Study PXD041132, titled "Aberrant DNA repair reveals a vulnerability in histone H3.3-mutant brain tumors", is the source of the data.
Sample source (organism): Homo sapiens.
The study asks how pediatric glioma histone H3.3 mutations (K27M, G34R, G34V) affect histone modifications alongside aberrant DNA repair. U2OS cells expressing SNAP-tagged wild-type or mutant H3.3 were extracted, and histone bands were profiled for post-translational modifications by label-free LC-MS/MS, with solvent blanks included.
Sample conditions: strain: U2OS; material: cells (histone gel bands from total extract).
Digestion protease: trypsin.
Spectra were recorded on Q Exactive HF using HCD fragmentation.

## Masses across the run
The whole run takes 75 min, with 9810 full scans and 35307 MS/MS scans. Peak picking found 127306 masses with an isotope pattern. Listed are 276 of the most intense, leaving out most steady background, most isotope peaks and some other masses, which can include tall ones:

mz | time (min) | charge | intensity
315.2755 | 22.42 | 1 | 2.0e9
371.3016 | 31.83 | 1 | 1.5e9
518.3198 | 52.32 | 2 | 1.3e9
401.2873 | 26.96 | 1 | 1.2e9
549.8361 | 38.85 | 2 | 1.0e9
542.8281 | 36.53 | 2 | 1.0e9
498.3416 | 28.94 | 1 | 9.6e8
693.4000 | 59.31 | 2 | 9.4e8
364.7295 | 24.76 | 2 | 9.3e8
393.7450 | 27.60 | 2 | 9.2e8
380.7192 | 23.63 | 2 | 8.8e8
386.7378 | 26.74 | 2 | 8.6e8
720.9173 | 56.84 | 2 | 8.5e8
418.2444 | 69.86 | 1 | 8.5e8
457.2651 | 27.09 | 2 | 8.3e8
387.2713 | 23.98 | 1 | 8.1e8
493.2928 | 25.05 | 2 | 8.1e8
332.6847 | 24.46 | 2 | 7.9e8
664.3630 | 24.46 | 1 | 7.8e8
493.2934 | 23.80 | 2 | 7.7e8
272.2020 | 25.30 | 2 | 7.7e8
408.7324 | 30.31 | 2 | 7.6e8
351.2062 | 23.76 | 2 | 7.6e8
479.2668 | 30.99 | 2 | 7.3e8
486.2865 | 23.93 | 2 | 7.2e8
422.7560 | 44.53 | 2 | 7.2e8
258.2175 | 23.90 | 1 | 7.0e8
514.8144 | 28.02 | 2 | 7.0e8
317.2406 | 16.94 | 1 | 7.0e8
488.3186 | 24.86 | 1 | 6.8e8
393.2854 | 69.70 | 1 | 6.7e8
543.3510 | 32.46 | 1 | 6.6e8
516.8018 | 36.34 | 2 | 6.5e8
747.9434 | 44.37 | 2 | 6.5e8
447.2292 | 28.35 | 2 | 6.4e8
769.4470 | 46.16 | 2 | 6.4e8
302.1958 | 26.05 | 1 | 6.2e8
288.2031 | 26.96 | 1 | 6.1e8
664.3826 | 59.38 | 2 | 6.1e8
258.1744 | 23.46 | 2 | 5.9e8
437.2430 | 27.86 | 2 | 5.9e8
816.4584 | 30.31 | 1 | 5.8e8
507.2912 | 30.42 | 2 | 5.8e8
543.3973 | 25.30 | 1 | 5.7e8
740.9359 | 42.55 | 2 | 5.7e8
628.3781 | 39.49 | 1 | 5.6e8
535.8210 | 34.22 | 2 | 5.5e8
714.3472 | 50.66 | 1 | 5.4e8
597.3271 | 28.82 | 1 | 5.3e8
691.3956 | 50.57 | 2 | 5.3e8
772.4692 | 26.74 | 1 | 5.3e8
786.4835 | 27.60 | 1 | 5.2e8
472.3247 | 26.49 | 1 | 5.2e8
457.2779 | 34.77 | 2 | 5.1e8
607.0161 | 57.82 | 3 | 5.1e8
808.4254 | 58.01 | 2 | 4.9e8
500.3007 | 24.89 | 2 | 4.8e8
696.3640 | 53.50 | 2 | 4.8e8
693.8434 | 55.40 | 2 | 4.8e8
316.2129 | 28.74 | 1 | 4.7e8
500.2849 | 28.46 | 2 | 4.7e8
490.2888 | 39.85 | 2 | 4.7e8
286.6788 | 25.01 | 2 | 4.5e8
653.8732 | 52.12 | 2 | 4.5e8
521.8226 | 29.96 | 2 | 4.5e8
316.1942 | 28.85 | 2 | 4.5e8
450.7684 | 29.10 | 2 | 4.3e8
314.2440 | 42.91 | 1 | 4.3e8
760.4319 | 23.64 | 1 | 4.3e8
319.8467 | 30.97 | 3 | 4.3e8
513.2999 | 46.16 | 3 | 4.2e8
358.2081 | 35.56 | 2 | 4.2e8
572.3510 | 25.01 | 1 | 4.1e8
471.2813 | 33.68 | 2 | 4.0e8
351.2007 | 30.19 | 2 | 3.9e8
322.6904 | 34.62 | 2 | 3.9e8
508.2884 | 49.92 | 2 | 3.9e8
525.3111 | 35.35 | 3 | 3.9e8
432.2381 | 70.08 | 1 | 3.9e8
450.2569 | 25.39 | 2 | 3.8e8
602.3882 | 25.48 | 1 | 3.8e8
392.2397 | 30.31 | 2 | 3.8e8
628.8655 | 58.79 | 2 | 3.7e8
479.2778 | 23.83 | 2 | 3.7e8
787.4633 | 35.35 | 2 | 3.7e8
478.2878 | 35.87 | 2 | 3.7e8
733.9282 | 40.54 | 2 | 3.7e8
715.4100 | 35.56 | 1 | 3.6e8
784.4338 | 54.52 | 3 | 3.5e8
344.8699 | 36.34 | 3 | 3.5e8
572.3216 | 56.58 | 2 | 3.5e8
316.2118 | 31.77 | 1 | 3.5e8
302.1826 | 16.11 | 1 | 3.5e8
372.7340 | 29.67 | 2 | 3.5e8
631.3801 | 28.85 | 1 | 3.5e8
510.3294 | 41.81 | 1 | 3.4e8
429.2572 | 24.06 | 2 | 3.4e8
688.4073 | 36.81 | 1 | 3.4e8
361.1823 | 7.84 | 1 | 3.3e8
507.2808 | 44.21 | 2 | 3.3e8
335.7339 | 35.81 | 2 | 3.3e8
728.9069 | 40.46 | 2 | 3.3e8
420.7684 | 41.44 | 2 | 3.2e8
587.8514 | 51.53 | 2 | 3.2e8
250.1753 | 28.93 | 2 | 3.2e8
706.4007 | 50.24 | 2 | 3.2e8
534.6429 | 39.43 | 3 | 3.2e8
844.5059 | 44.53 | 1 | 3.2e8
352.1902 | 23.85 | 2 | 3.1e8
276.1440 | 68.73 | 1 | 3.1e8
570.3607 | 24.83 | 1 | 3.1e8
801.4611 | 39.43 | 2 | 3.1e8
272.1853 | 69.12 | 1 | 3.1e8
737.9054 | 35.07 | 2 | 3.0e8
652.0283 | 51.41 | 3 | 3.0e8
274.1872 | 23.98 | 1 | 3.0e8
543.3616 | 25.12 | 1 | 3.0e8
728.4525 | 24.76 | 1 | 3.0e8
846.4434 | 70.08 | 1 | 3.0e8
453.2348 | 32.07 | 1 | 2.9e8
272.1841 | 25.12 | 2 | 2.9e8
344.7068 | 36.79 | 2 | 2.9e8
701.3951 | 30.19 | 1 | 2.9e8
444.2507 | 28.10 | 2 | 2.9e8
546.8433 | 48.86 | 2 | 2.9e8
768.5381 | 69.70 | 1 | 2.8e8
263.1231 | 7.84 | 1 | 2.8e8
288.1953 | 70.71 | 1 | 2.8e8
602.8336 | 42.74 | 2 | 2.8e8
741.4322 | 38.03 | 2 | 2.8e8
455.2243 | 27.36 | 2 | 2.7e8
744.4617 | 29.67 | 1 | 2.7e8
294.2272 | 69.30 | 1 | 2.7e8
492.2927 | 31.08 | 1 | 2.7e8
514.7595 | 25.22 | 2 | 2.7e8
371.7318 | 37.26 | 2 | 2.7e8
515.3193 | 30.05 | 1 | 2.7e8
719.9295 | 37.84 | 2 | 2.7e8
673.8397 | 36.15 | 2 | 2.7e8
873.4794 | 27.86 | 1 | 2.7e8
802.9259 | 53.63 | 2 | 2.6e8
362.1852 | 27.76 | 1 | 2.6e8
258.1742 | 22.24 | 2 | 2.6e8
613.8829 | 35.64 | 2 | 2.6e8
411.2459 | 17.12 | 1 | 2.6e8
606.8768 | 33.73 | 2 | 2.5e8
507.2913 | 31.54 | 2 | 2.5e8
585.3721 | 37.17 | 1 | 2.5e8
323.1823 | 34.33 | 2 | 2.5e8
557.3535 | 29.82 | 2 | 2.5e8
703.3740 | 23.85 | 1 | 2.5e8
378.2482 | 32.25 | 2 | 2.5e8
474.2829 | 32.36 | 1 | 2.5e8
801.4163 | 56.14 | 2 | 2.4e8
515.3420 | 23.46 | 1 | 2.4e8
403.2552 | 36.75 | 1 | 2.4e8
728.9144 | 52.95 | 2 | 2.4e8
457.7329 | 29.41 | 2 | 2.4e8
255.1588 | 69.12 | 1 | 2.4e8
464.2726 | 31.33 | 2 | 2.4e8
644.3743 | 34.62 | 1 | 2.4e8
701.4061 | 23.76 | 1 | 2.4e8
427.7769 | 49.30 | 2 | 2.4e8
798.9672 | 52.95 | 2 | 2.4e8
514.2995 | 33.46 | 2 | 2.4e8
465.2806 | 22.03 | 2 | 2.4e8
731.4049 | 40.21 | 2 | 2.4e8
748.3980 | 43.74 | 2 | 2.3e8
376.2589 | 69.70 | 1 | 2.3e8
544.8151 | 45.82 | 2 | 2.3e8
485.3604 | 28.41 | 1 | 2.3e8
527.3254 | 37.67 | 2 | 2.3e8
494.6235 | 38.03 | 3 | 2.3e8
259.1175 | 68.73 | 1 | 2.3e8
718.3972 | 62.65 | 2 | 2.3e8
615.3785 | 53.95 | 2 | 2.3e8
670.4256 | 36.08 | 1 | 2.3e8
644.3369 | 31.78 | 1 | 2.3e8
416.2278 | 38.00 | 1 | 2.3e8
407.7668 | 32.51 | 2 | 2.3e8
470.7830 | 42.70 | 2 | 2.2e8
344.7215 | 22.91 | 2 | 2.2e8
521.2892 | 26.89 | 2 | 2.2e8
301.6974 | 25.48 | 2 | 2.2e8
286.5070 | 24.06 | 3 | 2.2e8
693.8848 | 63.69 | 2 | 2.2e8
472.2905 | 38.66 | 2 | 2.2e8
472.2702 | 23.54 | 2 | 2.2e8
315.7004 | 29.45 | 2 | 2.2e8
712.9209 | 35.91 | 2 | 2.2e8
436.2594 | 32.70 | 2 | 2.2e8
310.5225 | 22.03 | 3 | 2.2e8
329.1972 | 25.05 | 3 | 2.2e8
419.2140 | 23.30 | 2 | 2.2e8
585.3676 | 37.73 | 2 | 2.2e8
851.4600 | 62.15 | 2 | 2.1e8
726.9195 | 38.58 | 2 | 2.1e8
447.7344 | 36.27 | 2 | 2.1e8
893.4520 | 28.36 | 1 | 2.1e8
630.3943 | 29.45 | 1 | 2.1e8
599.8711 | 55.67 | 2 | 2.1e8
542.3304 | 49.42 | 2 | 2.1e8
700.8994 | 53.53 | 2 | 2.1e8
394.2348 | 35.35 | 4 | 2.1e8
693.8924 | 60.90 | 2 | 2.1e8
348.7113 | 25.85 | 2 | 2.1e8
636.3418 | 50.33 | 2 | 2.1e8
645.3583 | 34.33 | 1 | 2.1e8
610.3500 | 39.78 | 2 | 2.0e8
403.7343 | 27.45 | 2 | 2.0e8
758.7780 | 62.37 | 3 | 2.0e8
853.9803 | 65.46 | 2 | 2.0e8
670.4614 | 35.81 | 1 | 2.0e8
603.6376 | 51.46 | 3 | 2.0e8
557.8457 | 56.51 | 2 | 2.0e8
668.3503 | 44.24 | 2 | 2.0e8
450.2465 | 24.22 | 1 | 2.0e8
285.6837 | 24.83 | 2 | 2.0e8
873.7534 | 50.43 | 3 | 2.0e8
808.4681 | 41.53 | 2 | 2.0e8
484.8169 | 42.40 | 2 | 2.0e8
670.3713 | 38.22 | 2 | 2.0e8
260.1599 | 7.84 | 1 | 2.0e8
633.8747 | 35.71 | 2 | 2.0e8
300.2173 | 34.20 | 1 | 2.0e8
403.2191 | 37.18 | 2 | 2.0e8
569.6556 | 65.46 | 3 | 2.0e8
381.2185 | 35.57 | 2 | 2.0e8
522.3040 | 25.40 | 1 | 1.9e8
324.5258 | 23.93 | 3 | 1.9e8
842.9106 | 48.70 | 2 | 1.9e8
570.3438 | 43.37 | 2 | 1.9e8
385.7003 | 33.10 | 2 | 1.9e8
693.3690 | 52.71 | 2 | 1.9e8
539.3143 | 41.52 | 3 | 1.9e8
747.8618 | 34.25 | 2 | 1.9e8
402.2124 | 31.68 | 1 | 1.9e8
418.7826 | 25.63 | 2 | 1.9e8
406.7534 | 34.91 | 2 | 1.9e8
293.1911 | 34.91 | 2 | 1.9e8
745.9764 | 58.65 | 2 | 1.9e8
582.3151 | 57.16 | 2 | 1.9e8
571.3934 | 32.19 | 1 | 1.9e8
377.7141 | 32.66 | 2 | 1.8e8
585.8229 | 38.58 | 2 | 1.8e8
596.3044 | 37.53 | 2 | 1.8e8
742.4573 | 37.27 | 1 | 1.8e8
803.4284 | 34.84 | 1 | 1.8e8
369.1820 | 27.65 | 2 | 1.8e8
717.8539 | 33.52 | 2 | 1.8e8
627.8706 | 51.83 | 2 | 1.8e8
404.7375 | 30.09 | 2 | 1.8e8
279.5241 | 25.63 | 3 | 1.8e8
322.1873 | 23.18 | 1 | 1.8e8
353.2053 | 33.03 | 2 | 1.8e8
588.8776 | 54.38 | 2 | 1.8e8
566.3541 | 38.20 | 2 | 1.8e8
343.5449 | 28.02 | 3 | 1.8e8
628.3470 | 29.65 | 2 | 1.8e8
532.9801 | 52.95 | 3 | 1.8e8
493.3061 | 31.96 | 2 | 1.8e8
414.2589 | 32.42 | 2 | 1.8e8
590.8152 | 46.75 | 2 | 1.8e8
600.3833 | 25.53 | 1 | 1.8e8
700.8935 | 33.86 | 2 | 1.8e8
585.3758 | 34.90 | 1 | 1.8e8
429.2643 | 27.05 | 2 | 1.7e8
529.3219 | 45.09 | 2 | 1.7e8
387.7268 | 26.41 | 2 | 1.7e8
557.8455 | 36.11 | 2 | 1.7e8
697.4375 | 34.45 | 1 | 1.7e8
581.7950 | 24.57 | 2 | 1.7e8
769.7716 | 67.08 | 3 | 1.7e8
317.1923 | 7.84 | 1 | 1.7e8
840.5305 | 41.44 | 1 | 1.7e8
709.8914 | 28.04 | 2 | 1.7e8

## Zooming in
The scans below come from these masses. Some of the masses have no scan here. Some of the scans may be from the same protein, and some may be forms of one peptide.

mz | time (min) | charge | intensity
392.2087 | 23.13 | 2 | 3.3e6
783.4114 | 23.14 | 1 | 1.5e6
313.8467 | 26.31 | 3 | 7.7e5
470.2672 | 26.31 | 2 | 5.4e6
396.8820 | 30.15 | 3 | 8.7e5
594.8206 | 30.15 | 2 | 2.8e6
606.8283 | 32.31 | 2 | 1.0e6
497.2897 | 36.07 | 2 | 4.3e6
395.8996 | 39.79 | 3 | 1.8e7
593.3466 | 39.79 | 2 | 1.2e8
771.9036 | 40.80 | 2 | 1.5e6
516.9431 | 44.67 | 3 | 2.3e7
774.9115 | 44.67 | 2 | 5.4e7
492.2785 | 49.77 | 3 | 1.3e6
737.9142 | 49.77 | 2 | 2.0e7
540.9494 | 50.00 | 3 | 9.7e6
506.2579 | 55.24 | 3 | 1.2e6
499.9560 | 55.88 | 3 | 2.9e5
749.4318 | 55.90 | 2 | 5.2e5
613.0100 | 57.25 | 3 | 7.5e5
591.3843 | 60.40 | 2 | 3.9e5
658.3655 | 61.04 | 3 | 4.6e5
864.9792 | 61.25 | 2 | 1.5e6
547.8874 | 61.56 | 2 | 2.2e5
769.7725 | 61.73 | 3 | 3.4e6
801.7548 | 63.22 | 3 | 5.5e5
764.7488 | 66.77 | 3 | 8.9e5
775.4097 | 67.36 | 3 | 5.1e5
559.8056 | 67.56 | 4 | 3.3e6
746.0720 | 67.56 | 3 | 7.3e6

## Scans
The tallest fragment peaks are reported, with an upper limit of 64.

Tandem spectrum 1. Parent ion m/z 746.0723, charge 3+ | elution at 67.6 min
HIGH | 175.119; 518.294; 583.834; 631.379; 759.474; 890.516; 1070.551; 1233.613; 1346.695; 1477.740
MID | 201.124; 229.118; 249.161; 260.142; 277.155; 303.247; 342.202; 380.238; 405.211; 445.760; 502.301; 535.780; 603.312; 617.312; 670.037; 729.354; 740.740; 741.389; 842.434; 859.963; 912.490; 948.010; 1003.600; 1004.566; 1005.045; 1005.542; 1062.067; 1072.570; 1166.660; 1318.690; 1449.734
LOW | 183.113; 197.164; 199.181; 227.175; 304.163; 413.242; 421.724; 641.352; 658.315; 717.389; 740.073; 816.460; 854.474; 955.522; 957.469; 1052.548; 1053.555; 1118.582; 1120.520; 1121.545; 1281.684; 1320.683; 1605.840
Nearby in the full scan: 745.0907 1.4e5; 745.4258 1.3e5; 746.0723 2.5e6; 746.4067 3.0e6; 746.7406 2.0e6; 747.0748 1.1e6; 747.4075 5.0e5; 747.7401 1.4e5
Best candidate: LDLAGRDLTDYLMKILTER
Probability: 99%
Peak annotations: 631.379 (y(5)), 1070.551 (b(10)), 890.516 (y(7)), 759.474 (y(6)), 1233.613 (b(11)), 518.294 (y(4)), 1346.695 (b(12)), 583.834 (y(9)²⁺), 175.119 (y(1)), 1477.740 (b(13)), 670.037 (y(17)³⁺), 405.211 (y(3)), 1062.067 (y(18)²⁺), 948.010 (y(16)²⁺), 535.780 (b(10)²⁺), 1003.600 (y(8)), 260.142 (int. MK), 229.118 (b(2)), 445.760 (y(7)²⁺), 380.238 (y(6)²⁺), 859.963 (b(15)²⁺), 741.389 (b(7)), 617.312 (b(11)²⁺), 342.202 (b(3)), 502.301 (y(8)²⁺), 201.124 (a(2)), 912.490 (y(15)²⁺), 1449.734 (a(13)), 1166.660 (y(9)), 277.155 (int. YL), 249.161 (int. YL-CO), 227.175 (int. IL), 1281.684 (y(10)), 740.073 (precursor-H2O³⁺), 1605.840 (b(14)), 304.163 (y(2)), 854.474 (b(8)), 1053.555 (y(18)-NH3²⁺), 199.181 (int. IL-CO), 413.242 (b(4)), 641.352 (y(10)²⁺), 955.522 (b(9)), 1052.548 (b(10)-H2O)

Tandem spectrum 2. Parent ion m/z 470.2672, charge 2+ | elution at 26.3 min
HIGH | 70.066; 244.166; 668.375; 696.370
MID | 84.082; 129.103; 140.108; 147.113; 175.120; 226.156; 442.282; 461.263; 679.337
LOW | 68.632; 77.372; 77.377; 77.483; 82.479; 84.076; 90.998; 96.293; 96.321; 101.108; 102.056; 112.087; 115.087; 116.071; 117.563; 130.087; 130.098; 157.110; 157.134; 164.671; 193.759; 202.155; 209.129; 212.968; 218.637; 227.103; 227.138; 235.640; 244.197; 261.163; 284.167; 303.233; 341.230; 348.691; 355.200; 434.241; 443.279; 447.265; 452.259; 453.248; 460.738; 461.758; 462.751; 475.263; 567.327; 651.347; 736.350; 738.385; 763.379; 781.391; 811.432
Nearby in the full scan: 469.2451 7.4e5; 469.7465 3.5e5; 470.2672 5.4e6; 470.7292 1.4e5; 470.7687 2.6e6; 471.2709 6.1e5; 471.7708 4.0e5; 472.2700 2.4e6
Best candidate: RK(+56.03)EPEPK
Probability: 90%
Peak annotations: 244.166 (y(2)), 696.370 (b(5)), 70.066 (imm P), 668.375 (a(5)), 84.082 (imm K-NH3), 226.156 (y(2)-H2O), 129.103 (y(1)-H2O), 147.113 (y(1)), 442.282 (a(3)), 461.263 (precursor-H2O²⁺), 679.337 (b(5)-NH3), 284.167 (b(4)²⁺), 567.327 (b(4)), 101.108 (imm K), 461.758 (precursor-NH3²⁺), 112.087 (imm R-NH3), 453.248 (b(3)-NH3), 227.103 (int. EP), 355.200 (y(3)-H2O), 341.230 (b(2)), 130.087 (y(1)-NH3), 348.691 (b(5)²⁺), 227.138 (y(2)-NH3), 102.056 (imm E), 452.259 (b(3)-H2O)

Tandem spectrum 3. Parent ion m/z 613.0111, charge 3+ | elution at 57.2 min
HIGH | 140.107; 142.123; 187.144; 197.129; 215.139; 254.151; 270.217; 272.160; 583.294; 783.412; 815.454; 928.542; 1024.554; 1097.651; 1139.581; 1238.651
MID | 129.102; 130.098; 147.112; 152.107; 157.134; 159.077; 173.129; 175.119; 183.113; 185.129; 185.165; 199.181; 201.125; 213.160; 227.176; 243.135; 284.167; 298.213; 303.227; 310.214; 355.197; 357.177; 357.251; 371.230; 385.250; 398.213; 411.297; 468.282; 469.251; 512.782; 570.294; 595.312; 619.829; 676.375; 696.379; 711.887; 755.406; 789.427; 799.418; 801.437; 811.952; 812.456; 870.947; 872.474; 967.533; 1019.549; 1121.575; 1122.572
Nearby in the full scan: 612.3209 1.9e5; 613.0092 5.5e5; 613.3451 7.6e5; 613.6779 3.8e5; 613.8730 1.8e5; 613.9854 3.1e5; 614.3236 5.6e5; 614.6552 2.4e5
Best candidate: LTLSALVDGK(+56.03)SINAGGHK
Probability: 90%
Peak annotations: 1139.581 (y(11)), 783.412 (y(8)), 187.144 (a(2)), 215.139 (b(2)), 272.160 (int. K(+56.03)S), 1024.554 (y(10)), 583.294 (y(6)), 1238.651 (y(12)), 254.151 (int. K(+56.03)S-H2O), 197.129 (b(2)-H2O), 619.829 (y(12)²⁺), 696.379 (y(7)), 676.375 (y(13)²⁺), 157.134 (int. AL-CO), 812.456 (y(16)²⁺ iso1), 398.213 (y(4)), 755.406 (y(15)²⁺), 469.251 (y(5)), 129.102 (y(1)-H2O), 570.294 (y(11)²⁺), 310.214 (b(3)-H2O), 357.177 (int. DGK(+56.03)), 147.112 (y(1)), 967.533 (y(9)), 185.129 (int. AL), 711.887 (y(14)²⁺), 1122.572 (y(11)-H2O iso1), 512.782 (y(10)²⁺), 811.952 (y(16)²⁺), 371.230 (int. SALV), 1121.575 (y(11)-H2O), 159.077 (int. SA), 201.125 (int. LS), 173.129 (int. LS-CO), 468.282 (b(5)-H2O), 185.165 (int. LV-CO), 213.160 (int. LV), 183.113 (int. LS-H2O)

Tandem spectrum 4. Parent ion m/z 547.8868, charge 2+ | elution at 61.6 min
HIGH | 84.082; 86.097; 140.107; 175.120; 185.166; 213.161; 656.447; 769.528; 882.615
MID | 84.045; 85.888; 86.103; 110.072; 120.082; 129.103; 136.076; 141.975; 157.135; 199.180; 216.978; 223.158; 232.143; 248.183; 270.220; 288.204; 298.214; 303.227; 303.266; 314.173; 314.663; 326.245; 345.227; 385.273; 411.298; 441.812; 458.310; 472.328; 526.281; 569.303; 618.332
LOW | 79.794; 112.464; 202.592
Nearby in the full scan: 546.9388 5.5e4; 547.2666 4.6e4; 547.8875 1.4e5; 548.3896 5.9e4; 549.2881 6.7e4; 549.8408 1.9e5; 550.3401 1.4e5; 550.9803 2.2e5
Best candidate: LVLLK(+56.03)K(+56.03)LR
Probability: 90%
Peak annotations: 86.097 (imm L/I), 882.615 (y(6)), 185.166 (a(2)), 213.161 (b(2)), 656.447 (y(4)), 769.528 (y(5)), 175.120 (y(1)), 472.328 (y(3)), 303.227 (b(5)-H2O²⁺), 441.812 (y(6)²⁺), 385.273 (y(5)²⁺), 298.214 (int. LK(+56.03)), 270.220 (int. LK(+56.03)-CO), 411.298 (int. LLK(+56.03)), 326.245 (b(3)), 288.204 (y(2))

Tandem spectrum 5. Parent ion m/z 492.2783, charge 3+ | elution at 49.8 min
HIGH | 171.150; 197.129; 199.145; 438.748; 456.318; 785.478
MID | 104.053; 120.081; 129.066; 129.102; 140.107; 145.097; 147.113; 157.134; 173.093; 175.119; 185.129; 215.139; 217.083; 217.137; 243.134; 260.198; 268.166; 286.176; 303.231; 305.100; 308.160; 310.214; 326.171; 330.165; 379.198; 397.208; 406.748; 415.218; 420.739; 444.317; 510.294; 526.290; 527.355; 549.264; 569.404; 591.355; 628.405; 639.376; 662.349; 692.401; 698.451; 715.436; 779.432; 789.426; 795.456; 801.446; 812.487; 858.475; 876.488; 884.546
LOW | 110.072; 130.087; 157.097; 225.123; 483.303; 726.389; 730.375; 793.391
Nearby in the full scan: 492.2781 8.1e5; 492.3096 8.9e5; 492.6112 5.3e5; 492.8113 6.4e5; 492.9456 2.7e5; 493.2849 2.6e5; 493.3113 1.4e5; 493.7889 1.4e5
Best candidate: EITALAPSTM(+15.99)K(+56.03)IK
Probability: 90%
Peak annotations: 438.748 (y(7)²⁺), 215.139 (a(2)), 876.488 (y(7)), 779.432 (y(6)), 286.176 (int. ITA), 397.208 (b(4)-H2O), 104.053 (imm M), 692.401 (y(5)), 326.171 (b(3)-H2O), 812.487 (y(7)-CH4SO), 129.102 (y(1)-H2O), 260.198 (y(2)), 715.436 (y(6)-CH4SO), 406.748 (y(7)-CH4SO²⁺), 147.113 (y(1)), 415.218 (b(4)), 858.475 (y(7)-H2O), 243.134 (b(2)), 628.405 (y(5)-CH4SO), 591.355 (y(4)), 527.355 (y(4)-CH4SO), 268.166 (int. ITA-H2O), 444.317 (y(3)), 510.294 (b(5)-H2O), 130.087 (y(1)-NH3), 225.123 (b(2)-H2O)

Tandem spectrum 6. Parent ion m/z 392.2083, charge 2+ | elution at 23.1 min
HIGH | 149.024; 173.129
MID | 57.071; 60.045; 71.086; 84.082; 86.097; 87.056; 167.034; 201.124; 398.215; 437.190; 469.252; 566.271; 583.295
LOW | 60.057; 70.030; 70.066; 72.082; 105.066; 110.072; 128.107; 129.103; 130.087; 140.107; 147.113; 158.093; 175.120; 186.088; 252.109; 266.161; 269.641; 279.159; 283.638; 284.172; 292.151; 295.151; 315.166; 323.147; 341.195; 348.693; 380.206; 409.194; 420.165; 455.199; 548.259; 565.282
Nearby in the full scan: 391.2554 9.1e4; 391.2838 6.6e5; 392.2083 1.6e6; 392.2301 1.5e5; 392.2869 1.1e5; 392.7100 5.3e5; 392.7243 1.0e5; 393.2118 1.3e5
Against scan 3, this peptide measures about 1053.61 Da lighter. Shared peaks include scan 3's y(1), y(4), y(5) and y(6).
Best candidate: SINAGGHK
Probability: 99%
Peak annotations: 173.129 (a(2)), 583.295 (y(6)), 201.124 (b(2)), 86.097 (imm L/I), 398.215 (y(4)), 469.252 (y(5)), 84.082 (imm K-NH3), 87.056 (imm N), 60.045 (a(1)), 566.271 (y(6)-NH3), 284.172 (y(2)), 129.103 (y(1)-H2O), 110.072 (imm H), 292.151 (y(6)²⁺), 147.113 (y(1)), 315.166 (b(3)), 266.161 (y(2)-H2O), 158.093 (int. NA-CO), 341.195 (y(3)), 252.109 (int. GGH), 323.147 (int. AGGH), 348.693 (y(7)²⁺), 186.088 (int. NA), 283.638 (y(6)-NH3²⁺), 130.087 (y(1)-NH3), 380.206 (y(4)-H2O)

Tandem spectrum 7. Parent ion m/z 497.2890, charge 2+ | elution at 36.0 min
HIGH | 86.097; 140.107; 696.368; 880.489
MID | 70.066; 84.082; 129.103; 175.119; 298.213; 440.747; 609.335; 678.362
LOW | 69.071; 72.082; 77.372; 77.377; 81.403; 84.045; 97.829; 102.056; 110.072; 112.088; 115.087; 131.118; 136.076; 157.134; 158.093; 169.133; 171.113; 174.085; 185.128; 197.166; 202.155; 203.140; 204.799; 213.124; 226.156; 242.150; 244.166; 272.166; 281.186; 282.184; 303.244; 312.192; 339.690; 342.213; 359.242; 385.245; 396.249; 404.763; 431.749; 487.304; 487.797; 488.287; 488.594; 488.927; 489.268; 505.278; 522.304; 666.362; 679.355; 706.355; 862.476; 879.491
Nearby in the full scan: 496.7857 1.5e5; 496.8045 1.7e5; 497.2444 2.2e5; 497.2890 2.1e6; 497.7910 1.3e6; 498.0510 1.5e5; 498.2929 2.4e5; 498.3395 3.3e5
Best candidate: IK(+56.03)SSYK(+56.03)R
Probability: 90%
Peak annotations: 696.368 (y(5)), 86.097 (imm L/I), 880.489 (y(6)), 609.335 (y(4)), 175.119 (y(1)), 298.213 (b(2)), 440.747 (y(6)²⁺), 678.362 (y(5)-H2O), 281.186 (b(2)-NH3), 342.213 (y(2)-NH3), 522.304 (y(3)), 359.242 (y(2)), 862.476 (y(6)-H2O), 488.287 (precursor-H2O²⁺), 385.245 (b(3)), 136.076 (imm Y), 112.088 (imm R-NH3), 158.093 (y(1)-NH3), 505.278 (y(3)-NH3)

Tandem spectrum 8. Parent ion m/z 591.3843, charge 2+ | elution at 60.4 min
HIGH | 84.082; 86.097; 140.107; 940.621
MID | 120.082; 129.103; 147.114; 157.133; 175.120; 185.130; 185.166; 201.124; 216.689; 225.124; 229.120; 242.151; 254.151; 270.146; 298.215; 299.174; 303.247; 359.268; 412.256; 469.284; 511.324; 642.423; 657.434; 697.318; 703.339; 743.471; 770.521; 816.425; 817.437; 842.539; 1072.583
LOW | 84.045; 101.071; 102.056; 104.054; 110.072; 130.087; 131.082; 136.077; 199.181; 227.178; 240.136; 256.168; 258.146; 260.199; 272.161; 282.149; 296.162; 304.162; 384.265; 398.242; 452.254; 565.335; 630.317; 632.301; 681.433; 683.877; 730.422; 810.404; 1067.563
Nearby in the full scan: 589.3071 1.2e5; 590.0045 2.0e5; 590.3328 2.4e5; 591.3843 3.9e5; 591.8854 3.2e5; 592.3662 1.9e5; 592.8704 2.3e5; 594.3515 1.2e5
Best candidate: GK(+56.03)GLLNAIVIK
Probability: 90%
Peak annotations: 86.097 (imm L/I), 84.082 (imm K-NH3), 940.621 (y(9)), 299.174 (b(3)), 242.151 (b(2)), 770.521 (y(7)), 129.103 (y(1)-H2O), 147.114 (y(1)), 225.124 (b(2)-NH3), 657.434 (y(6)), 359.268 (y(3)), 412.256 (b(4)), 260.199 (y(2)), 130.087 (y(1)-NH3), 384.265 (a(4)), 398.242 (int. GLLN), 282.149 (b(3)-NH3)

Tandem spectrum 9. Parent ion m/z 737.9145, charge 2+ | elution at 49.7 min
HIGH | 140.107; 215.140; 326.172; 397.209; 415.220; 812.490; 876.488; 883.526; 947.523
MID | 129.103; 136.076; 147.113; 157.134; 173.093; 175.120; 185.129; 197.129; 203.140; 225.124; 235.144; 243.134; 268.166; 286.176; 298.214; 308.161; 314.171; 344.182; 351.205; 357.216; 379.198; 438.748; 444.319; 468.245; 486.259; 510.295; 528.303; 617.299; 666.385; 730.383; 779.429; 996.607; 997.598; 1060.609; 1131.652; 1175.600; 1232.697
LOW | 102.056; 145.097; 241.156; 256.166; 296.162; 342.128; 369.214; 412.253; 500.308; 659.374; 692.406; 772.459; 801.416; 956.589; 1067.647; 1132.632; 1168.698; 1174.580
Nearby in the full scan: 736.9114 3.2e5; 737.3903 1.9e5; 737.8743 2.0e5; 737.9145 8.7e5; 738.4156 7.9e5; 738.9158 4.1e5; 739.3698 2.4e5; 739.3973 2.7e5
Same neutral mass as scan 5, at another charge and at about the same time. The peaks in common include scan 5's b(2), b(4), y(1), y(3), y(5), y(6), y(7) and y(7)²⁺.
Best candidate: EITALAPSTM(+15.99)K(+56.03)IK
Probability: 85%
Other contenders: EITALAPSTM(+15.99)KIK(+56.03) 5%
Peak annotations under the best match: 876.488 (y(7)), 812.490 (y(7)-CH4SO), 947.523 (y(8)), 397.209 (b(4)-H2O), 215.140 (a(2)), 883.526 (y(8)-CH4SO), 415.220 (b(4)), 326.172 (b(3)-H2O), 286.176 (int. ITA), 243.134 (b(2)), 1060.609 (y(9)), 173.093 (int. TA), 996.607 (y(9)-CH4SO), 438.748 (y(7)²⁺), 344.182 (b(3)), 617.299 (int. PSTM(+15.99)K(+56.03)), 730.383 (int. PSTM(+15.99)K(+56.03)I), 157.134 (int. AL-CO), 510.295 (b(5)-H2O), 528.303 (b(5)), 268.166 (int. ITA-H2O), 129.103 (y(1)-H2O), 357.216 (int. TALA), 444.319 (y(3)), 185.129 (int. AL), 298.214 (int. K(+56.03)I), 1131.652 (y(10)), 1232.697 (y(11)), 147.113 (y(1)), 225.124 (b(2)-H2O), 779.429 (y(6)), 256.166 (int. ALA), 1067.647 (y(10)-CH4SO), 500.308 (a(5)), 145.097 (int. TA-CO), 1168.698 (y(11)-CH4SO), 692.406 (y(5)), 102.056 (a(1)), 369.214 (int. LAPS)

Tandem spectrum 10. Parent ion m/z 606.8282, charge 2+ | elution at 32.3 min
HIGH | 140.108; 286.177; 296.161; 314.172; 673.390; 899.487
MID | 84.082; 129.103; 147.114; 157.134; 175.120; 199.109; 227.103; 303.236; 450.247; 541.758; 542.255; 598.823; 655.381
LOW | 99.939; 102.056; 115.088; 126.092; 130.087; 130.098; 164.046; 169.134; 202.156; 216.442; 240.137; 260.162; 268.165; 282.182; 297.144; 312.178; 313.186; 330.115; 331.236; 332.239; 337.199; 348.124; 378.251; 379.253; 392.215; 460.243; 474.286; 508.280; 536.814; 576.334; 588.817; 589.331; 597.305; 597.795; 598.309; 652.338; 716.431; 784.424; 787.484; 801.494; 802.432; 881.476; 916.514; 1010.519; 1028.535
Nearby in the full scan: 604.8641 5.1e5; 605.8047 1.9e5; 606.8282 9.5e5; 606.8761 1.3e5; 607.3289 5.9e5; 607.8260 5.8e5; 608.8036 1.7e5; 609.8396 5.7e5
Best candidate: K(+56.03)EPEPK(+56.03)GSTK
Probability: 90%
Peak annotations: 899.487 (y(8)), 673.390 (y(6)), 286.177 (a(2)), 314.172 (b(2)), 296.161 (b(2)-H2O), 84.082 (imm K-NH3), 450.247 (y(8)²⁺), 157.134 (a(1)), 227.103 (int. EP), 129.103 (y(1)-H2O), 199.109 (int. EP-CO), 655.381 (y(6)-H2O), 147.114 (y(1)), 881.476 (y(8)-H2O), 337.199 (y(6)²⁺), 508.280 (int. PEPK(+56.03)), 1028.535 (y(9)), 297.144 (b(2)-NH3), 392.215 (y(4)), 282.182 (int. PK(+56.03)), 1010.519 (y(9)-H2O), 576.334 (y(5)), 802.432 (y(7)), 102.056 (imm E), 784.424 (y(7)-H2O), 130.087 (y(1)-NH3)

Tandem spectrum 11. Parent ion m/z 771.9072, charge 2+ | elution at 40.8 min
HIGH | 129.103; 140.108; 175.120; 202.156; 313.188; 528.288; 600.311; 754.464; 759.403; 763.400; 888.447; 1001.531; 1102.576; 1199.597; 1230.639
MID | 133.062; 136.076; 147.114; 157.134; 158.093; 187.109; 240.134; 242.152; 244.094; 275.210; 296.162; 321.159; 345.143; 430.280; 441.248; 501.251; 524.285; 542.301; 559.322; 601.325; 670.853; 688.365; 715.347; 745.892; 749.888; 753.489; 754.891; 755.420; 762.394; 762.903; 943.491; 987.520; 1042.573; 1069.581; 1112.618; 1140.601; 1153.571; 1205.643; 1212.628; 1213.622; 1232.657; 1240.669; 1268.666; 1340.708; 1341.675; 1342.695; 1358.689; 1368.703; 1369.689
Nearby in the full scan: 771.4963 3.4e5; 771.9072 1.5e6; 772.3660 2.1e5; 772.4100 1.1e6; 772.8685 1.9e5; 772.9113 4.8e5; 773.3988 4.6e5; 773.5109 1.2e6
Best candidate: K(+56.03)QQTLEAEEAK(+56.03)R
Probability: 90%
Peak annotations: 175.120 (y(1)), 1230.639 (y(10)), 313.188 (b(2)), 1102.576 (y(9)), 888.447 (y(7)), 759.403 (y(6)), 1001.531 (y(8)), 763.400 (precursor-NH3²⁺), 1213.622 (y(10)-NH3), 157.134 (a(1)), 762.903 (precursor-H2O²⁺), 441.248 (b(3)), 296.162 (b(2)-NH3), 688.365 (y(5)), 559.322 (y(4)), 430.280 (y(3)), 1212.628 (y(10)-H2O), 1341.675 (y(11)-NH3), 1358.689 (y(11)), 158.093 (y(1)-NH3), 1368.703 (b(11)), 542.301 (b(4)), 524.285 (b(4)-H2O), 670.853 (y(11)-H2O²⁺), 1340.708 (a(11))

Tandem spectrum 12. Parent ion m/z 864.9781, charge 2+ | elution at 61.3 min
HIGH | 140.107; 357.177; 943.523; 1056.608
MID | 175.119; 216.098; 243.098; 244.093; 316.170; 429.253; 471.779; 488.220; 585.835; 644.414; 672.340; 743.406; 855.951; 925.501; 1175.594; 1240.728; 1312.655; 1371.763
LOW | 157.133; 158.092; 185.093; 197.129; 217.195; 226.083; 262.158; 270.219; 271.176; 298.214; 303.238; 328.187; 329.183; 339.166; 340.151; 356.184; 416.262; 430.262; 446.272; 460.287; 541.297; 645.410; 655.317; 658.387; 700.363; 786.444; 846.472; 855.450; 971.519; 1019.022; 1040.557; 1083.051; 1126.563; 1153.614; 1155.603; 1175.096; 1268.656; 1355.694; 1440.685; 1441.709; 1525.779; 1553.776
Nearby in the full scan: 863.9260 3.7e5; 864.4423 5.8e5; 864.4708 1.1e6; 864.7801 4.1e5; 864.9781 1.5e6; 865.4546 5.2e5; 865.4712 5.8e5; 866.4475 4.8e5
Best candidate: NELMK(+56.03)LPSDVVTAVR picked at isotope +1
Probability: 90%
Peak annotations: 943.523 (y(9)), 357.177 (b(3)), 1056.608 (y(10)), 244.093 (b(2)), 1240.728 (y(11)), 175.119 (y(1)), 1371.763 (y(12)), 429.253 (int. LMK(+56.03)), 644.414 (y(6)), 672.340 (b(5)), 216.098 (a(2)), 316.170 (int. MK(+56.03)), 488.220 (b(4)), 655.317 (b(5)-NH3), 158.092 (y(1)-NH3), 446.272 (y(4)), 329.183 (a(3)), 846.472 (y(8)), 185.093 (int. PS), 270.219 (int. K(+56.03)L-CO), 340.151 (b(3)-NH3), 226.083 (b(2)-H2O), 298.214 (int. K(+56.03)L), 339.166 (b(3)-H2O)

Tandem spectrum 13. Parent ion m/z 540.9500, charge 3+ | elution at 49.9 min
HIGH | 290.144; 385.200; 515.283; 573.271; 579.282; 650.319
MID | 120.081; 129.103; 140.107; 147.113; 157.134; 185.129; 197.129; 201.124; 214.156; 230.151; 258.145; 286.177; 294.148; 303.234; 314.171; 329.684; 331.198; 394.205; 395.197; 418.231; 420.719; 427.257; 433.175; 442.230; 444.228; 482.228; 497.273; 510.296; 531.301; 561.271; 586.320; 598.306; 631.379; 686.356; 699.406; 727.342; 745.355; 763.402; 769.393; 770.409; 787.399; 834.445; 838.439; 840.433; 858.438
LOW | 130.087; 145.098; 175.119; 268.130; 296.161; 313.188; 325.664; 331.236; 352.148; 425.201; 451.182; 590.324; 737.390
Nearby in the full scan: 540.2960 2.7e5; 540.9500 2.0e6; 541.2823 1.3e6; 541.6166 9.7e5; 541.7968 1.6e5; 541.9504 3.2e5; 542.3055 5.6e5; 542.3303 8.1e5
Best candidate: MQK(+56.03)EITALAPSTM(+15.99)K
Probability: 65%
Other contenders: something else 35%
Peak annotations: 579.282 (y(5)), 515.283 (y(5)-CH4SO), 290.144 (y(5)²⁺), 385.200 (b(6)-H2O²⁺), 650.319 (y(6)), 573.271 (b(4)), 586.320 (y(6)-CH4SO), 858.438 (b(7)), 769.393 (b(6)-H2O), 840.433 (b(7)-H2O), 420.719 (b(7)-H2O²⁺), 444.228 (b(3)), 482.228 (y(4)), 157.134 (int. AL-CO), 394.205 (b(6)²⁺), 395.197 (y(3)), 314.171 (int. K(+56.03)E), 763.402 (y(7)), 686.356 (b(5)), 787.399 (b(6)), 294.148 (y(2)), 418.231 (y(4)-CH4SO), 129.103 (y(1)-H2O), 147.113 (y(1)), 561.271 (y(5)-H2O), 185.129 (int. AL), 699.406 (y(7)-CH4SO), 258.145 (y(5)-CH4SO²⁺), 427.257 (int. K(+56.03)EI), 497.273 (y(13)³⁺), 834.445 (y(8)), 331.198 (y(3)-CH4SO), 433.175 (int. PSTM(+15.99)), 230.151 (y(2)-CH4SO), 442.230 (int. QK(+56.03)E), 286.177 (int. ITA), 296.161 (int. K(+56.03)E-H2O), 130.087 (y(1)-NH3), 313.188 (int. QK(+56.03)), 325.664 (y(6)²⁺)

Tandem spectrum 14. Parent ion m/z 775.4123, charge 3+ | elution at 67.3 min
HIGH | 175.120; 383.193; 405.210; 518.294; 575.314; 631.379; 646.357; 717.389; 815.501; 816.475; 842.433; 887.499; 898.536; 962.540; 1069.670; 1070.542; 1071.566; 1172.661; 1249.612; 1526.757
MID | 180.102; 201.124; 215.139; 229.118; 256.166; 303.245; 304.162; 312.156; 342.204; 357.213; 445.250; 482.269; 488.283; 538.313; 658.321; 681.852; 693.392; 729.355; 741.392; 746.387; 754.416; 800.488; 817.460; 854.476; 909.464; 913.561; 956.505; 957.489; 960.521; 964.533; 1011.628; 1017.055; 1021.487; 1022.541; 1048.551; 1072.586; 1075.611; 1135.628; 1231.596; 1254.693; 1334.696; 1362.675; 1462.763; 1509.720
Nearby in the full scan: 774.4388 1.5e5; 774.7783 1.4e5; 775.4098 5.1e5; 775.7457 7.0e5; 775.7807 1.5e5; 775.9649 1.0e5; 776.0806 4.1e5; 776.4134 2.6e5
Relative to scan 1, this peptide measures about 88.02 Da heavier. Shared peaks include that scan's b(7), b(8), b(10), y(1), y(2), y(3), y(4) and y(5). Moved by the same mass, divided by the ion's charge: that scan's y(9) to 1254.693, y(15)²⁺ to 956.505.
Best candidate: LDLAGRDLTDYLM(+15.99)K(+72.02)ILTER
Probability: 70%
Other contenders: something else 30%
Peak annotations: 518.294 (y(4)), 631.379 (y(5)), 1070.542 (b(10)), 405.210 (y(3)), 175.120 (y(1)), 229.118 (b(2)), 201.124 (a(2)), 304.162 (y(2)), 854.476 (b(8)), 960.521 (b(16)²⁺), 342.204 (b(3)), 1048.551 (y(17)²⁺), 956.505 (y(15)²⁺), 1254.693 (y(9)), 741.392 (b(7))

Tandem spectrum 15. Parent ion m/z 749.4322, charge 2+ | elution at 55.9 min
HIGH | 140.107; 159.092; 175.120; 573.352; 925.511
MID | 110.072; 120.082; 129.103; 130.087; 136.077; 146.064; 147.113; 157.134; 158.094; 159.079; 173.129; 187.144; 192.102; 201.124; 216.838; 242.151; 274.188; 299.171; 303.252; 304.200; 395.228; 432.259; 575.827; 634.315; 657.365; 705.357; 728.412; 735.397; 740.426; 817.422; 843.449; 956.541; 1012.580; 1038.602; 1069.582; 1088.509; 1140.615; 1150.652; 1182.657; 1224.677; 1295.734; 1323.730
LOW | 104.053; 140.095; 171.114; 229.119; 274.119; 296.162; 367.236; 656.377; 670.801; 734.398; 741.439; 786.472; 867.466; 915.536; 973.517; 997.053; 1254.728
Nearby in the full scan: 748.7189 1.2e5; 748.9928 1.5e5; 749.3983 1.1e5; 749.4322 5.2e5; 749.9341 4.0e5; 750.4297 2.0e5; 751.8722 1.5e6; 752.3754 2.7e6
Best candidate: GGK(+56.03)LLREDLWVR
Probability: 90%
Peak annotations: 175.120 (y(1)), 925.511 (b(8)), 159.092 (imm W), 573.352 (y(4)), 299.171 (b(3)), 1224.677 (b(10)), 1038.602 (b(9)), 740.426 (precursor-H2O²⁺), 1069.582 (y(8)-NH3), 1323.730 (b(11)), 817.422 (y(6)), 158.094 (y(1)-NH3), 1182.657 (y(9)-NH3), 274.188 (y(2)), 395.228 (b(4)-NH3), 973.517 (y(7))

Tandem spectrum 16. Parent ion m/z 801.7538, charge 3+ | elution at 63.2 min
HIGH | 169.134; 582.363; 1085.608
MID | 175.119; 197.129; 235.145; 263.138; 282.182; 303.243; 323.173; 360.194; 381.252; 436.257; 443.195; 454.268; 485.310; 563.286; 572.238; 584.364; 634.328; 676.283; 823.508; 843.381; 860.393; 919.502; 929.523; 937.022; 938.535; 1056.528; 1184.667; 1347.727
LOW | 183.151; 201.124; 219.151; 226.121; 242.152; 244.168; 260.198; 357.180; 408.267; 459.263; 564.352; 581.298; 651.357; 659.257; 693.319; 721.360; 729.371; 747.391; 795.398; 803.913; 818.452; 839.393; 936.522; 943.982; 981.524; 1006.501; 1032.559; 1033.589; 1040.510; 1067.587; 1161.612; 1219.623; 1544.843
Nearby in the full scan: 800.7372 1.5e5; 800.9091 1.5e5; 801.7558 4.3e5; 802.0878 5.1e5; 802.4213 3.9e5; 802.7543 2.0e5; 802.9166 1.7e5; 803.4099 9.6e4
Best candidate: MMENGIK(+56.03)PVYVFDGK(+56.03)PPQLK
Probability: 90%
Peak annotations: 582.363 (y(5)), 1085.608 (y(9)), 169.134 (int. PV-CO), 938.535 (y(8)), 823.508 (y(7)), 1184.667 (y(10)), 360.194 (int. PVY), 436.257 (int. GK(+56.03)PP), 197.129 (int. PV), 381.252 (int. K(+56.03)PV), 485.310 (y(4)), 676.283 (b(6)), 323.173 (int. PPQ), 843.381 (b(7)-NH3), 1056.528 (b(9)), 1347.727 (y(11)), 235.145 (int. VY-CO), 282.182 (int. K(+56.03)P), 263.138 (int. VY), 459.263 (int. PVYV), 357.180 (int. DGK(+56.03)), 242.152 (int. GK(+56.03)), 226.121 (int. PQ), 260.198 (y(2)), 1067.587 (y(9)-H2O), 659.257 (b(6)-NH3), 721.360 (int. PVYVFD)

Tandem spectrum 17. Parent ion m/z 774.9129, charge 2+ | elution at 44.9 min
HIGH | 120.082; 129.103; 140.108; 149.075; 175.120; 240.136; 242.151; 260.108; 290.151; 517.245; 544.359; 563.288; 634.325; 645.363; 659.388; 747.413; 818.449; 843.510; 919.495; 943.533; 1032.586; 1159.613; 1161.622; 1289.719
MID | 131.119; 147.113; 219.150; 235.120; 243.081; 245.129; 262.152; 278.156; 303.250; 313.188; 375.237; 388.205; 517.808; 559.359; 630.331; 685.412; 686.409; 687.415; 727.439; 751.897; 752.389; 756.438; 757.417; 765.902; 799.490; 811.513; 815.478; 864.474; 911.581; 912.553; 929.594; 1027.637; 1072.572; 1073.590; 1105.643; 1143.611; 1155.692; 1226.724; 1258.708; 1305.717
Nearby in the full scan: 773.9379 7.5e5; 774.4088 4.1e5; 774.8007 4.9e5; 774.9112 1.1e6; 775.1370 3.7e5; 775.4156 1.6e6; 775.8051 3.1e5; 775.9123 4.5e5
Best candidate: MQKEITALAPSTMK
Probability: 99%
Peak annotations: 563.288 (y(5)), 919.495 (y(9)), 129.103 (y(1)-H2O), 1161.622 (y(11)), 1032.586 (y(10)), 260.108 (b(2)), 634.325 (y(6)), 517.245 (b(4)), 818.449 (y(8)), 747.413 (y(7)), 645.363 (y(12)²⁺), 1289.719 (y(12)), 243.081 (b(2)-NH3), 630.331 (b(5)), 147.113 (y(1)), 765.902 (precursor-H2O²⁺), 1143.611 (y(11)-H2O), 388.205 (b(3)), 278.156 (y(2))

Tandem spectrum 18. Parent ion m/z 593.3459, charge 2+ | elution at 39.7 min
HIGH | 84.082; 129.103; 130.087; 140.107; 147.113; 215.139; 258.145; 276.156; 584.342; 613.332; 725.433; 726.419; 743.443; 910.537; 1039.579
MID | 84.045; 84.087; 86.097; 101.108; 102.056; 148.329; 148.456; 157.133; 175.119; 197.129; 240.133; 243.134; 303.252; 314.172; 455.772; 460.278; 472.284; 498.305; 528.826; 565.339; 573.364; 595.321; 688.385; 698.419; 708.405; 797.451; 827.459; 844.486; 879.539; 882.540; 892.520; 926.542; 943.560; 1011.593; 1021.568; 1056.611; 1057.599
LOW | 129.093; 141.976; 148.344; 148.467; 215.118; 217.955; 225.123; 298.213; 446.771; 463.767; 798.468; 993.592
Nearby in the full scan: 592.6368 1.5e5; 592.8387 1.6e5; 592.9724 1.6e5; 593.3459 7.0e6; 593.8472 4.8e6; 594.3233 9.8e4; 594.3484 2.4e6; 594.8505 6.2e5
Best candidate: EIVRDIK(+56.03)EK
Probability: 90%
Peak annotations: 584.342 (precursor-H2O²⁺), 84.082 (imm K-NH3), 910.537 (b(7)), 1039.579 (b(8)), 147.113 (y(1)), 129.103 (y(1)-H2O), 215.139 (a(2)), 258.145 (y(2)-H2O), 613.332 (b(5)), 130.087 (y(1)-NH3), 276.156 (y(2)), 726.419 (b(6)), 1011.593 (a(8)), 460.278 (y(3)), 573.364 (y(4)), 882.540 (a(7)), 943.560 (y(7)), 528.826 (y(8)²⁺), 243.134 (b(2)), 102.056 (a(1)), 698.419 (a(6)), 926.542 (y(7)-NH3), 86.097 (imm L/I), 708.405 (b(6)-H2O), 827.459 (y(6)-NH3), 498.305 (b(4)), 314.172 (int. K(+56.03)E), 688.385 (y(5)), 892.520 (b(7)-H2O), 1021.568 (b(8)-H2O), 472.284 (y(7)²⁺), 844.486 (y(6)), 455.772 (b(7)²⁺), 84.045 (imm E-H2O), 595.321 (b(5)-H2O), 101.108 (imm K), 225.123 (b(2)-H2O), 298.213 (int. IK(+56.03)), 446.771 (b(7)-H2O²⁺), 463.767 (y(7)-NH3²⁺)

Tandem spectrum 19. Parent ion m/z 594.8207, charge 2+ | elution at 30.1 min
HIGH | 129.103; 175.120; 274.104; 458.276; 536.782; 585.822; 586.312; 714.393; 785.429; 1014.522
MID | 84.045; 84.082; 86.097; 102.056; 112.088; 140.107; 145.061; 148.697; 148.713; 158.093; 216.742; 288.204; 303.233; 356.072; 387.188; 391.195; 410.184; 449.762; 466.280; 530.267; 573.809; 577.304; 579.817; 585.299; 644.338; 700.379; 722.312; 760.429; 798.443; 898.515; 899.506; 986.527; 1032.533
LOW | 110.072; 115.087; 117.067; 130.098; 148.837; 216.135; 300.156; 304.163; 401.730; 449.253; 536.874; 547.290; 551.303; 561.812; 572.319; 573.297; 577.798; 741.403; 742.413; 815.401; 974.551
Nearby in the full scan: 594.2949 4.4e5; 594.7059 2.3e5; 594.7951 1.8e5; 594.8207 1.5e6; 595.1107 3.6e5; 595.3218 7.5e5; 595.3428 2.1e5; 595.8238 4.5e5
Best candidate: SGELAK(+56.03)RSER
Probability: 90%
Peak annotations: 175.120 (y(1)), 785.429 (y(6)-NH3), 274.104 (b(3)), 458.276 (y(7)²⁺), 585.822 (precursor-H2O²⁺), 1014.522 (b(9)), 586.312 (precursor-NH3²⁺), 714.393 (y(5)-NH3), 530.267 (y(4)-NH3), 898.515 (y(7)-NH3), 391.195 (y(3)), 145.061 (b(2)), 102.056 (imm E), 986.527 (a(9)), 387.188 (b(4)), 86.097 (imm L/I), 449.762 (y(7)-NH3²⁺), 112.088 (imm R-NH3), 798.443 (b(7)), 84.045 (imm E-H2O), 158.093 (y(1)-NH3), 547.290 (y(4)), 304.163 (y(2)), 117.067 (a(2)), 401.730 (y(6)²⁺), 300.156 (int. GEL), 551.303 (y(9)²⁺)

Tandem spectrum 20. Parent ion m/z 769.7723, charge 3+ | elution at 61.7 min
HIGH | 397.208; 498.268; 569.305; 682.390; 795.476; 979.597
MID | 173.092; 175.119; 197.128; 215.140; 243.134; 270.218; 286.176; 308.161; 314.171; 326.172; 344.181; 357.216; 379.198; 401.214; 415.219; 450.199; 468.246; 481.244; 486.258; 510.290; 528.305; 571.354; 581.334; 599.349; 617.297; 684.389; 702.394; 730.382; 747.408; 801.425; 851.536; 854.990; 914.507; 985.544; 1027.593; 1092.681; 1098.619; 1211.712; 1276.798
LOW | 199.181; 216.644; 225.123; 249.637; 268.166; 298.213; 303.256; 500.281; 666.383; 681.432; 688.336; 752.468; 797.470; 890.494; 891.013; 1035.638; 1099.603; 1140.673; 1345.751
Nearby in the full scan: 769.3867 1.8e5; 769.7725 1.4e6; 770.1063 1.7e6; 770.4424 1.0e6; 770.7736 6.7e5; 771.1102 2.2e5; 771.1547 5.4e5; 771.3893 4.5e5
Against scan 9, the neutral mass is about 832.48 Da heavier. Shared peaks include scan 9's b(2), b(3), b(4) and b(5). Shifted by that mass, divided by the ion's charge: scan 9's y(1) to 979.597 (y(8) here), y(3) to 1276.798 (y(10) here), y(7)²⁺ to 854.990 (y(14)²⁺ here).
Best candidate: EITALAPSTM(+15.99)K(+56.03)IK(+56.03)IIAPPER
Probability: 90%
Peak annotations: 498.268 (y(4)), 569.305 (y(5)), 682.390 (y(6)), 979.597 (y(8)), 795.476 (y(7)), 397.208 (b(4)-H2O), 215.140 (a(2)), 415.219 (b(4)), 730.382 (int. PSTM(+15.99)K(+56.03)I), 326.172 (b(3)-H2O), 1092.681 (y(9)), 617.297 (int. PSTM(+15.99)K(+56.03)), 175.119 (y(1)), 854.990 (y(14)²⁺), 286.176 (int. ITA), 1276.798 (y(10)), 510.290 (b(5)-H2O), 481.244 (y(4)-NH3), 243.134 (b(2)), 528.305 (b(5)), 581.334 (b(6)-H2O), 173.092 (int. TA), 270.218 (int. K(+56.03)I-CO), 401.214 (y(3)), 357.216 (int. TALA), 344.181 (b(3)), 268.166 (int. ITA-H2O), 298.213 (int. K(+56.03)I), 249.637 (y(4)²⁺), 225.123 (b(2)-H2O)

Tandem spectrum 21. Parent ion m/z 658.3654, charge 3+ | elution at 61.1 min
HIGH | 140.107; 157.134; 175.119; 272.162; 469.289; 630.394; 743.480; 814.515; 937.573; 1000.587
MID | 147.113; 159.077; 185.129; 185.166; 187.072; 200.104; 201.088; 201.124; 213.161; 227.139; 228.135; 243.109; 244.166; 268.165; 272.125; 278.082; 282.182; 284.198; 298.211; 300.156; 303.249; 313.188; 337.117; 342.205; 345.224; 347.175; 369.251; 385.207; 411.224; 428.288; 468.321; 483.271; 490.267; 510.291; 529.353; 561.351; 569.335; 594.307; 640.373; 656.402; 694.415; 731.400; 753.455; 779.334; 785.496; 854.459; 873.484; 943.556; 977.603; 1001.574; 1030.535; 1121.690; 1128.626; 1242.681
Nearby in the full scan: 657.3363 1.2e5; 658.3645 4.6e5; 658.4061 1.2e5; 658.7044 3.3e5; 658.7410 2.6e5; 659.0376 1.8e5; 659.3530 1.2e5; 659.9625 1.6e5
Best candidate: SALFAQLNQGEAITK(+56.03)GLR
Probability: 90%
Peak annotations: 630.394 (y(5)), 814.515 (y(7)), 1000.587 (y(9)), 743.480 (y(6)), 175.119 (y(1)), 272.162 (b(3)), 345.224 (y(3)), 529.353 (y(4)), 159.077 (b(2)), 943.556 (y(8)), 244.166 (a(3)), 731.400 (b(7)), 1242.681 (y(11)), 313.188 (int. AQL), 1128.626 (y(10)), 490.267 (b(5)), 1030.535 (b(10))

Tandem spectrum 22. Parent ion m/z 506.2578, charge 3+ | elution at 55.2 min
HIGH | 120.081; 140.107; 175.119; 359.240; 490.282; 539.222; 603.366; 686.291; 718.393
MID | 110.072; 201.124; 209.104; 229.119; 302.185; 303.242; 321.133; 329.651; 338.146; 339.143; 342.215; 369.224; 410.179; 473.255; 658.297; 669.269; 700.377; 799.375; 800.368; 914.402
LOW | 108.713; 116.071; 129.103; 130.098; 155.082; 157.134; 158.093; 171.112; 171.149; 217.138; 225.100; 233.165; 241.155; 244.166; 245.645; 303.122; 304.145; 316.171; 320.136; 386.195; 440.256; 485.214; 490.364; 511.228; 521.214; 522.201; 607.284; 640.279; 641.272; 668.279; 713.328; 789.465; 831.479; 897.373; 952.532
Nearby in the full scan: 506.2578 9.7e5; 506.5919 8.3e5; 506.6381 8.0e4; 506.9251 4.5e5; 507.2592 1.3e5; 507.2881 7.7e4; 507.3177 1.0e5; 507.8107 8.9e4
Best candidate: NSHAEFLDIMK(+56.03)R
Probability: 90%
Peak annotations: 490.282 (y(3)), 718.393 (y(5)), 686.291 (b(6)), 603.366 (y(4)), 539.222 (b(5)), 120.081 (imm F), 175.119 (y(1)), 359.240 (y(2)), 201.124 (int. LD-CO), 914.402 (b(8)), 410.179 (b(4)), 339.143 (b(3)), 658.297 (a(6)), 321.133 (b(3)-H2O), 110.072 (imm H), 342.215 (y(2)-NH3), 209.104 (int. HA), 799.375 (b(7)), 669.269 (b(6)-NH3), 229.119 (int. LD), 473.255 (y(3)-NH3), 338.146 (int. HAE), 302.185 (y(4)²⁺), 700.377 (y(5)-H2O), 831.479 (y(6)), 245.645 (y(3)²⁺), 158.093 (y(1)-NH3), 316.171 (int. MK(+56.03)), 897.373 (b(8)-NH3), 521.214 (b(5)-H2O), 511.228 (a(5)), 485.214 (int. HAEF), 668.279 (b(6)-H2O), 320.136 (int. HAE-H2O), 225.100 (int. SH)

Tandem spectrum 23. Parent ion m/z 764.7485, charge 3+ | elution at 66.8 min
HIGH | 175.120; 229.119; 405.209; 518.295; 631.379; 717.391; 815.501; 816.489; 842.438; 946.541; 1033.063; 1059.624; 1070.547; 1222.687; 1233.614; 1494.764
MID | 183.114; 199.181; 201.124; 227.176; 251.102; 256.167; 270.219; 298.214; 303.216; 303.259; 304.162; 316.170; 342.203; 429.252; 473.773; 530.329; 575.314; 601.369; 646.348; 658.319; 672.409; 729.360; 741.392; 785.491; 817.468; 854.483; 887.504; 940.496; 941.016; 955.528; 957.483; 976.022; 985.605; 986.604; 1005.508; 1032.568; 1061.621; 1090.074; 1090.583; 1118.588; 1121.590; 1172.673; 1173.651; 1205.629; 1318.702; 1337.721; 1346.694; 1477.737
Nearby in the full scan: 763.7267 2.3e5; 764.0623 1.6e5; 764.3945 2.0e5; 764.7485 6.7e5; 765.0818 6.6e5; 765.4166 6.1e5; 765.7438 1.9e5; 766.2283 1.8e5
Compared with scan 1, the neutral mass is about 56.03 Da heavier. Shared peaks include that scan's b(11), b(12), b(13), y(1), y(2), y(3), y(4) and y(5). Shifted by that mass, divided by the ion's charge: scan 1's y(6) to 815.501, y(7) to 946.541, y(7)²⁺ to 473.773, y(8) to 1059.624, y(9) to 1222.687.
Best candidate: LDLAGRDLTDYLMK(+56.03)ILTER
Probability: 90%
Peak annotations: 946.541 (y(7)), 631.379 (y(5)), 815.501 (y(6)), 518.295 (y(4)), 1233.614 (b(11)), 1070.547 (b(10)), 405.209 (y(3)), 1059.624 (y(8)), 175.120 (y(1)), 1033.063 (y(17)²⁺ iso1), 1222.687 (y(9)), 229.119 (b(2)), 1032.568 (y(17)²⁺), 1090.583 (y(18)²⁺ iso1), 976.022 (y(16)²⁺), 201.124 (a(2)), 955.528 (b(9)), 429.252 (int. LMK(+56.03)), 1346.694 (b(12)), 854.483 (b(8)), 940.496 (y(15)²⁺), 304.162 (y(2)), 1477.737 (b(13)), 1090.074 (y(18)²⁺), 227.176 (int. IL), 316.170 (int. MK(+56.03)), 1318.702 (a(12)), 1337.721 (y(10)), 741.392 (b(7)), 342.203 (b(3)), 473.773 (y(7)²⁺), 270.219 (int. K(+56.03)I-CO), 298.214 (int. K(+56.03)I), 199.181 (int. IL-CO)

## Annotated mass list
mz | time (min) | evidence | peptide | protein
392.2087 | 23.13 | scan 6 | SINAGGHK | VDAC2
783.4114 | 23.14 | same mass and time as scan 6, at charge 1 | SINAGGHK | VDAC2
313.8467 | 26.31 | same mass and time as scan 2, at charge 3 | RK(+56.03)EPEPK | FEN1
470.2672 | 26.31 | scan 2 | RK(+56.03)EPEPK | FEN1
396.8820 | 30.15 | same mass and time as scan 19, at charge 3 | SGELAK(+56.03)RSER | FEN1
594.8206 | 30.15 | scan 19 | SGELAK(+56.03)RSER | FEN1
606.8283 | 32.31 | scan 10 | K(+56.03)EPEPK(+56.03)GSTK | FEN1
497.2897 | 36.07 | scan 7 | IK(+56.03)SSYK(+56.03)R | VDAC2
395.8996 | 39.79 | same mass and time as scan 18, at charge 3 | EIVRDIK(+56.03)EK | ACTG1 (or a close relative)
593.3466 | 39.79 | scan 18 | EIVRDIK(+56.03)EK | ACTG1 (or a close relative)
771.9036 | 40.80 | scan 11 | K(+56.03)QQTLEAEEAK(+56.03)R | DBN1
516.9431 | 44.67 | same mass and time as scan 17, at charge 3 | MQKEITALAPSTMK | ACTG1 (or a close relative)
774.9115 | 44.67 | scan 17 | MQKEITALAPSTMK | ACTG1 (or a close relative)
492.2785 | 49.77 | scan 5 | EITALAPSTM(+15.99)K(+56.03)IK | ACTG1 (or a close relative)
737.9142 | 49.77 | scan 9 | EITALAPSTM(+15.99)K(+56.03)IK (site uncertain) | ACTG1 (or a close relative)
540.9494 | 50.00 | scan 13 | MQK(+56.03)EITALAPSTM(+15.99)K (uncertain) | ACTG1 (or a close relative), if the peptide is right
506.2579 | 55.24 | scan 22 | NSHAEFLDIMK(+56.03)R | TATDN1
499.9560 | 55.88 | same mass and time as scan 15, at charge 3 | GGK(+56.03)LLREDLWVR | AMDHD2
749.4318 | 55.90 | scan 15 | GGK(+56.03)LLREDLWVR | AMDHD2
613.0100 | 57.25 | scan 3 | LTLSALVDGK(+56.03)SINAGGHK | VDAC2
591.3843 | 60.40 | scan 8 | GK(+56.03)GLLNAIVIK | OAT
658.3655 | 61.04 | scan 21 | SALFAQLNQGEAITK(+56.03)GLR | CAP2
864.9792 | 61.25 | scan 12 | NELMK(+56.03)LPSDVVTAVR picked at isotope +1 | OAT
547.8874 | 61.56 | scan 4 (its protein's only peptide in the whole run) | LVLLK(+56.03)K(+56.03)LR | GATAD2A (or a close relative) (rests on one peptide)
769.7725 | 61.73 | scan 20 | EITALAPSTM(+15.99)K(+56.03)IK(+56.03)IIAPPER | ACTG1 (or a close relative)
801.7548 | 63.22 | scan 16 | MMENGIK(+56.03)PVYVFDGK(+56.03)PPQLK | FEN1
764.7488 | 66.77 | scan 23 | LDLAGRDLTDYLMK(+56.03)ILTER | ACTG1 (or a close relative)
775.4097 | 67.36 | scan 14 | LDLAGRDLTDYLM(+15.99)K(+72.02)ILTER (uncertain) | ACTG1 (or a close relative), if the peptide is right
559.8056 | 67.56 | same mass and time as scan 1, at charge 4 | LDLAGRDLTDYLMKILTER | ACTG1 (or a close relative)
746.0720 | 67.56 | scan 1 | LDLAGRDLTDYLMKILTER | ACTG1 (or a close relative)

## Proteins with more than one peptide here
- Scans 1, 5, 9, 17, 18, 20 and 23: 5 peptides of Actin, cytoplasmic 2 (ACTG1, P63261). These scans cover residues 178-196, 207-215 and 313-335 of its 375 residues. Each could also come from a close relative. Scans 13 and 14 may belong here too.
- Scans 2, 10, 16 and 19: 4 peptides of Flap endonuclease 1 (FEN1, P39748). These scans cover residues 74-103 and 355-365 of its 380 residues.
- Scans 3, 6 and 7: 3 peptides of Non-selective voltage-gated ion channel VDAC2 (VDAC2, P45880). These scans cover residues 125-131 and 268-285 of its 294 residues.
- Scans 8 and 12: 2 peptides of Ornithine aminotransferase, mitochondrial (OAT, P04181). These scans cover residues 358-383 of its 439 residues.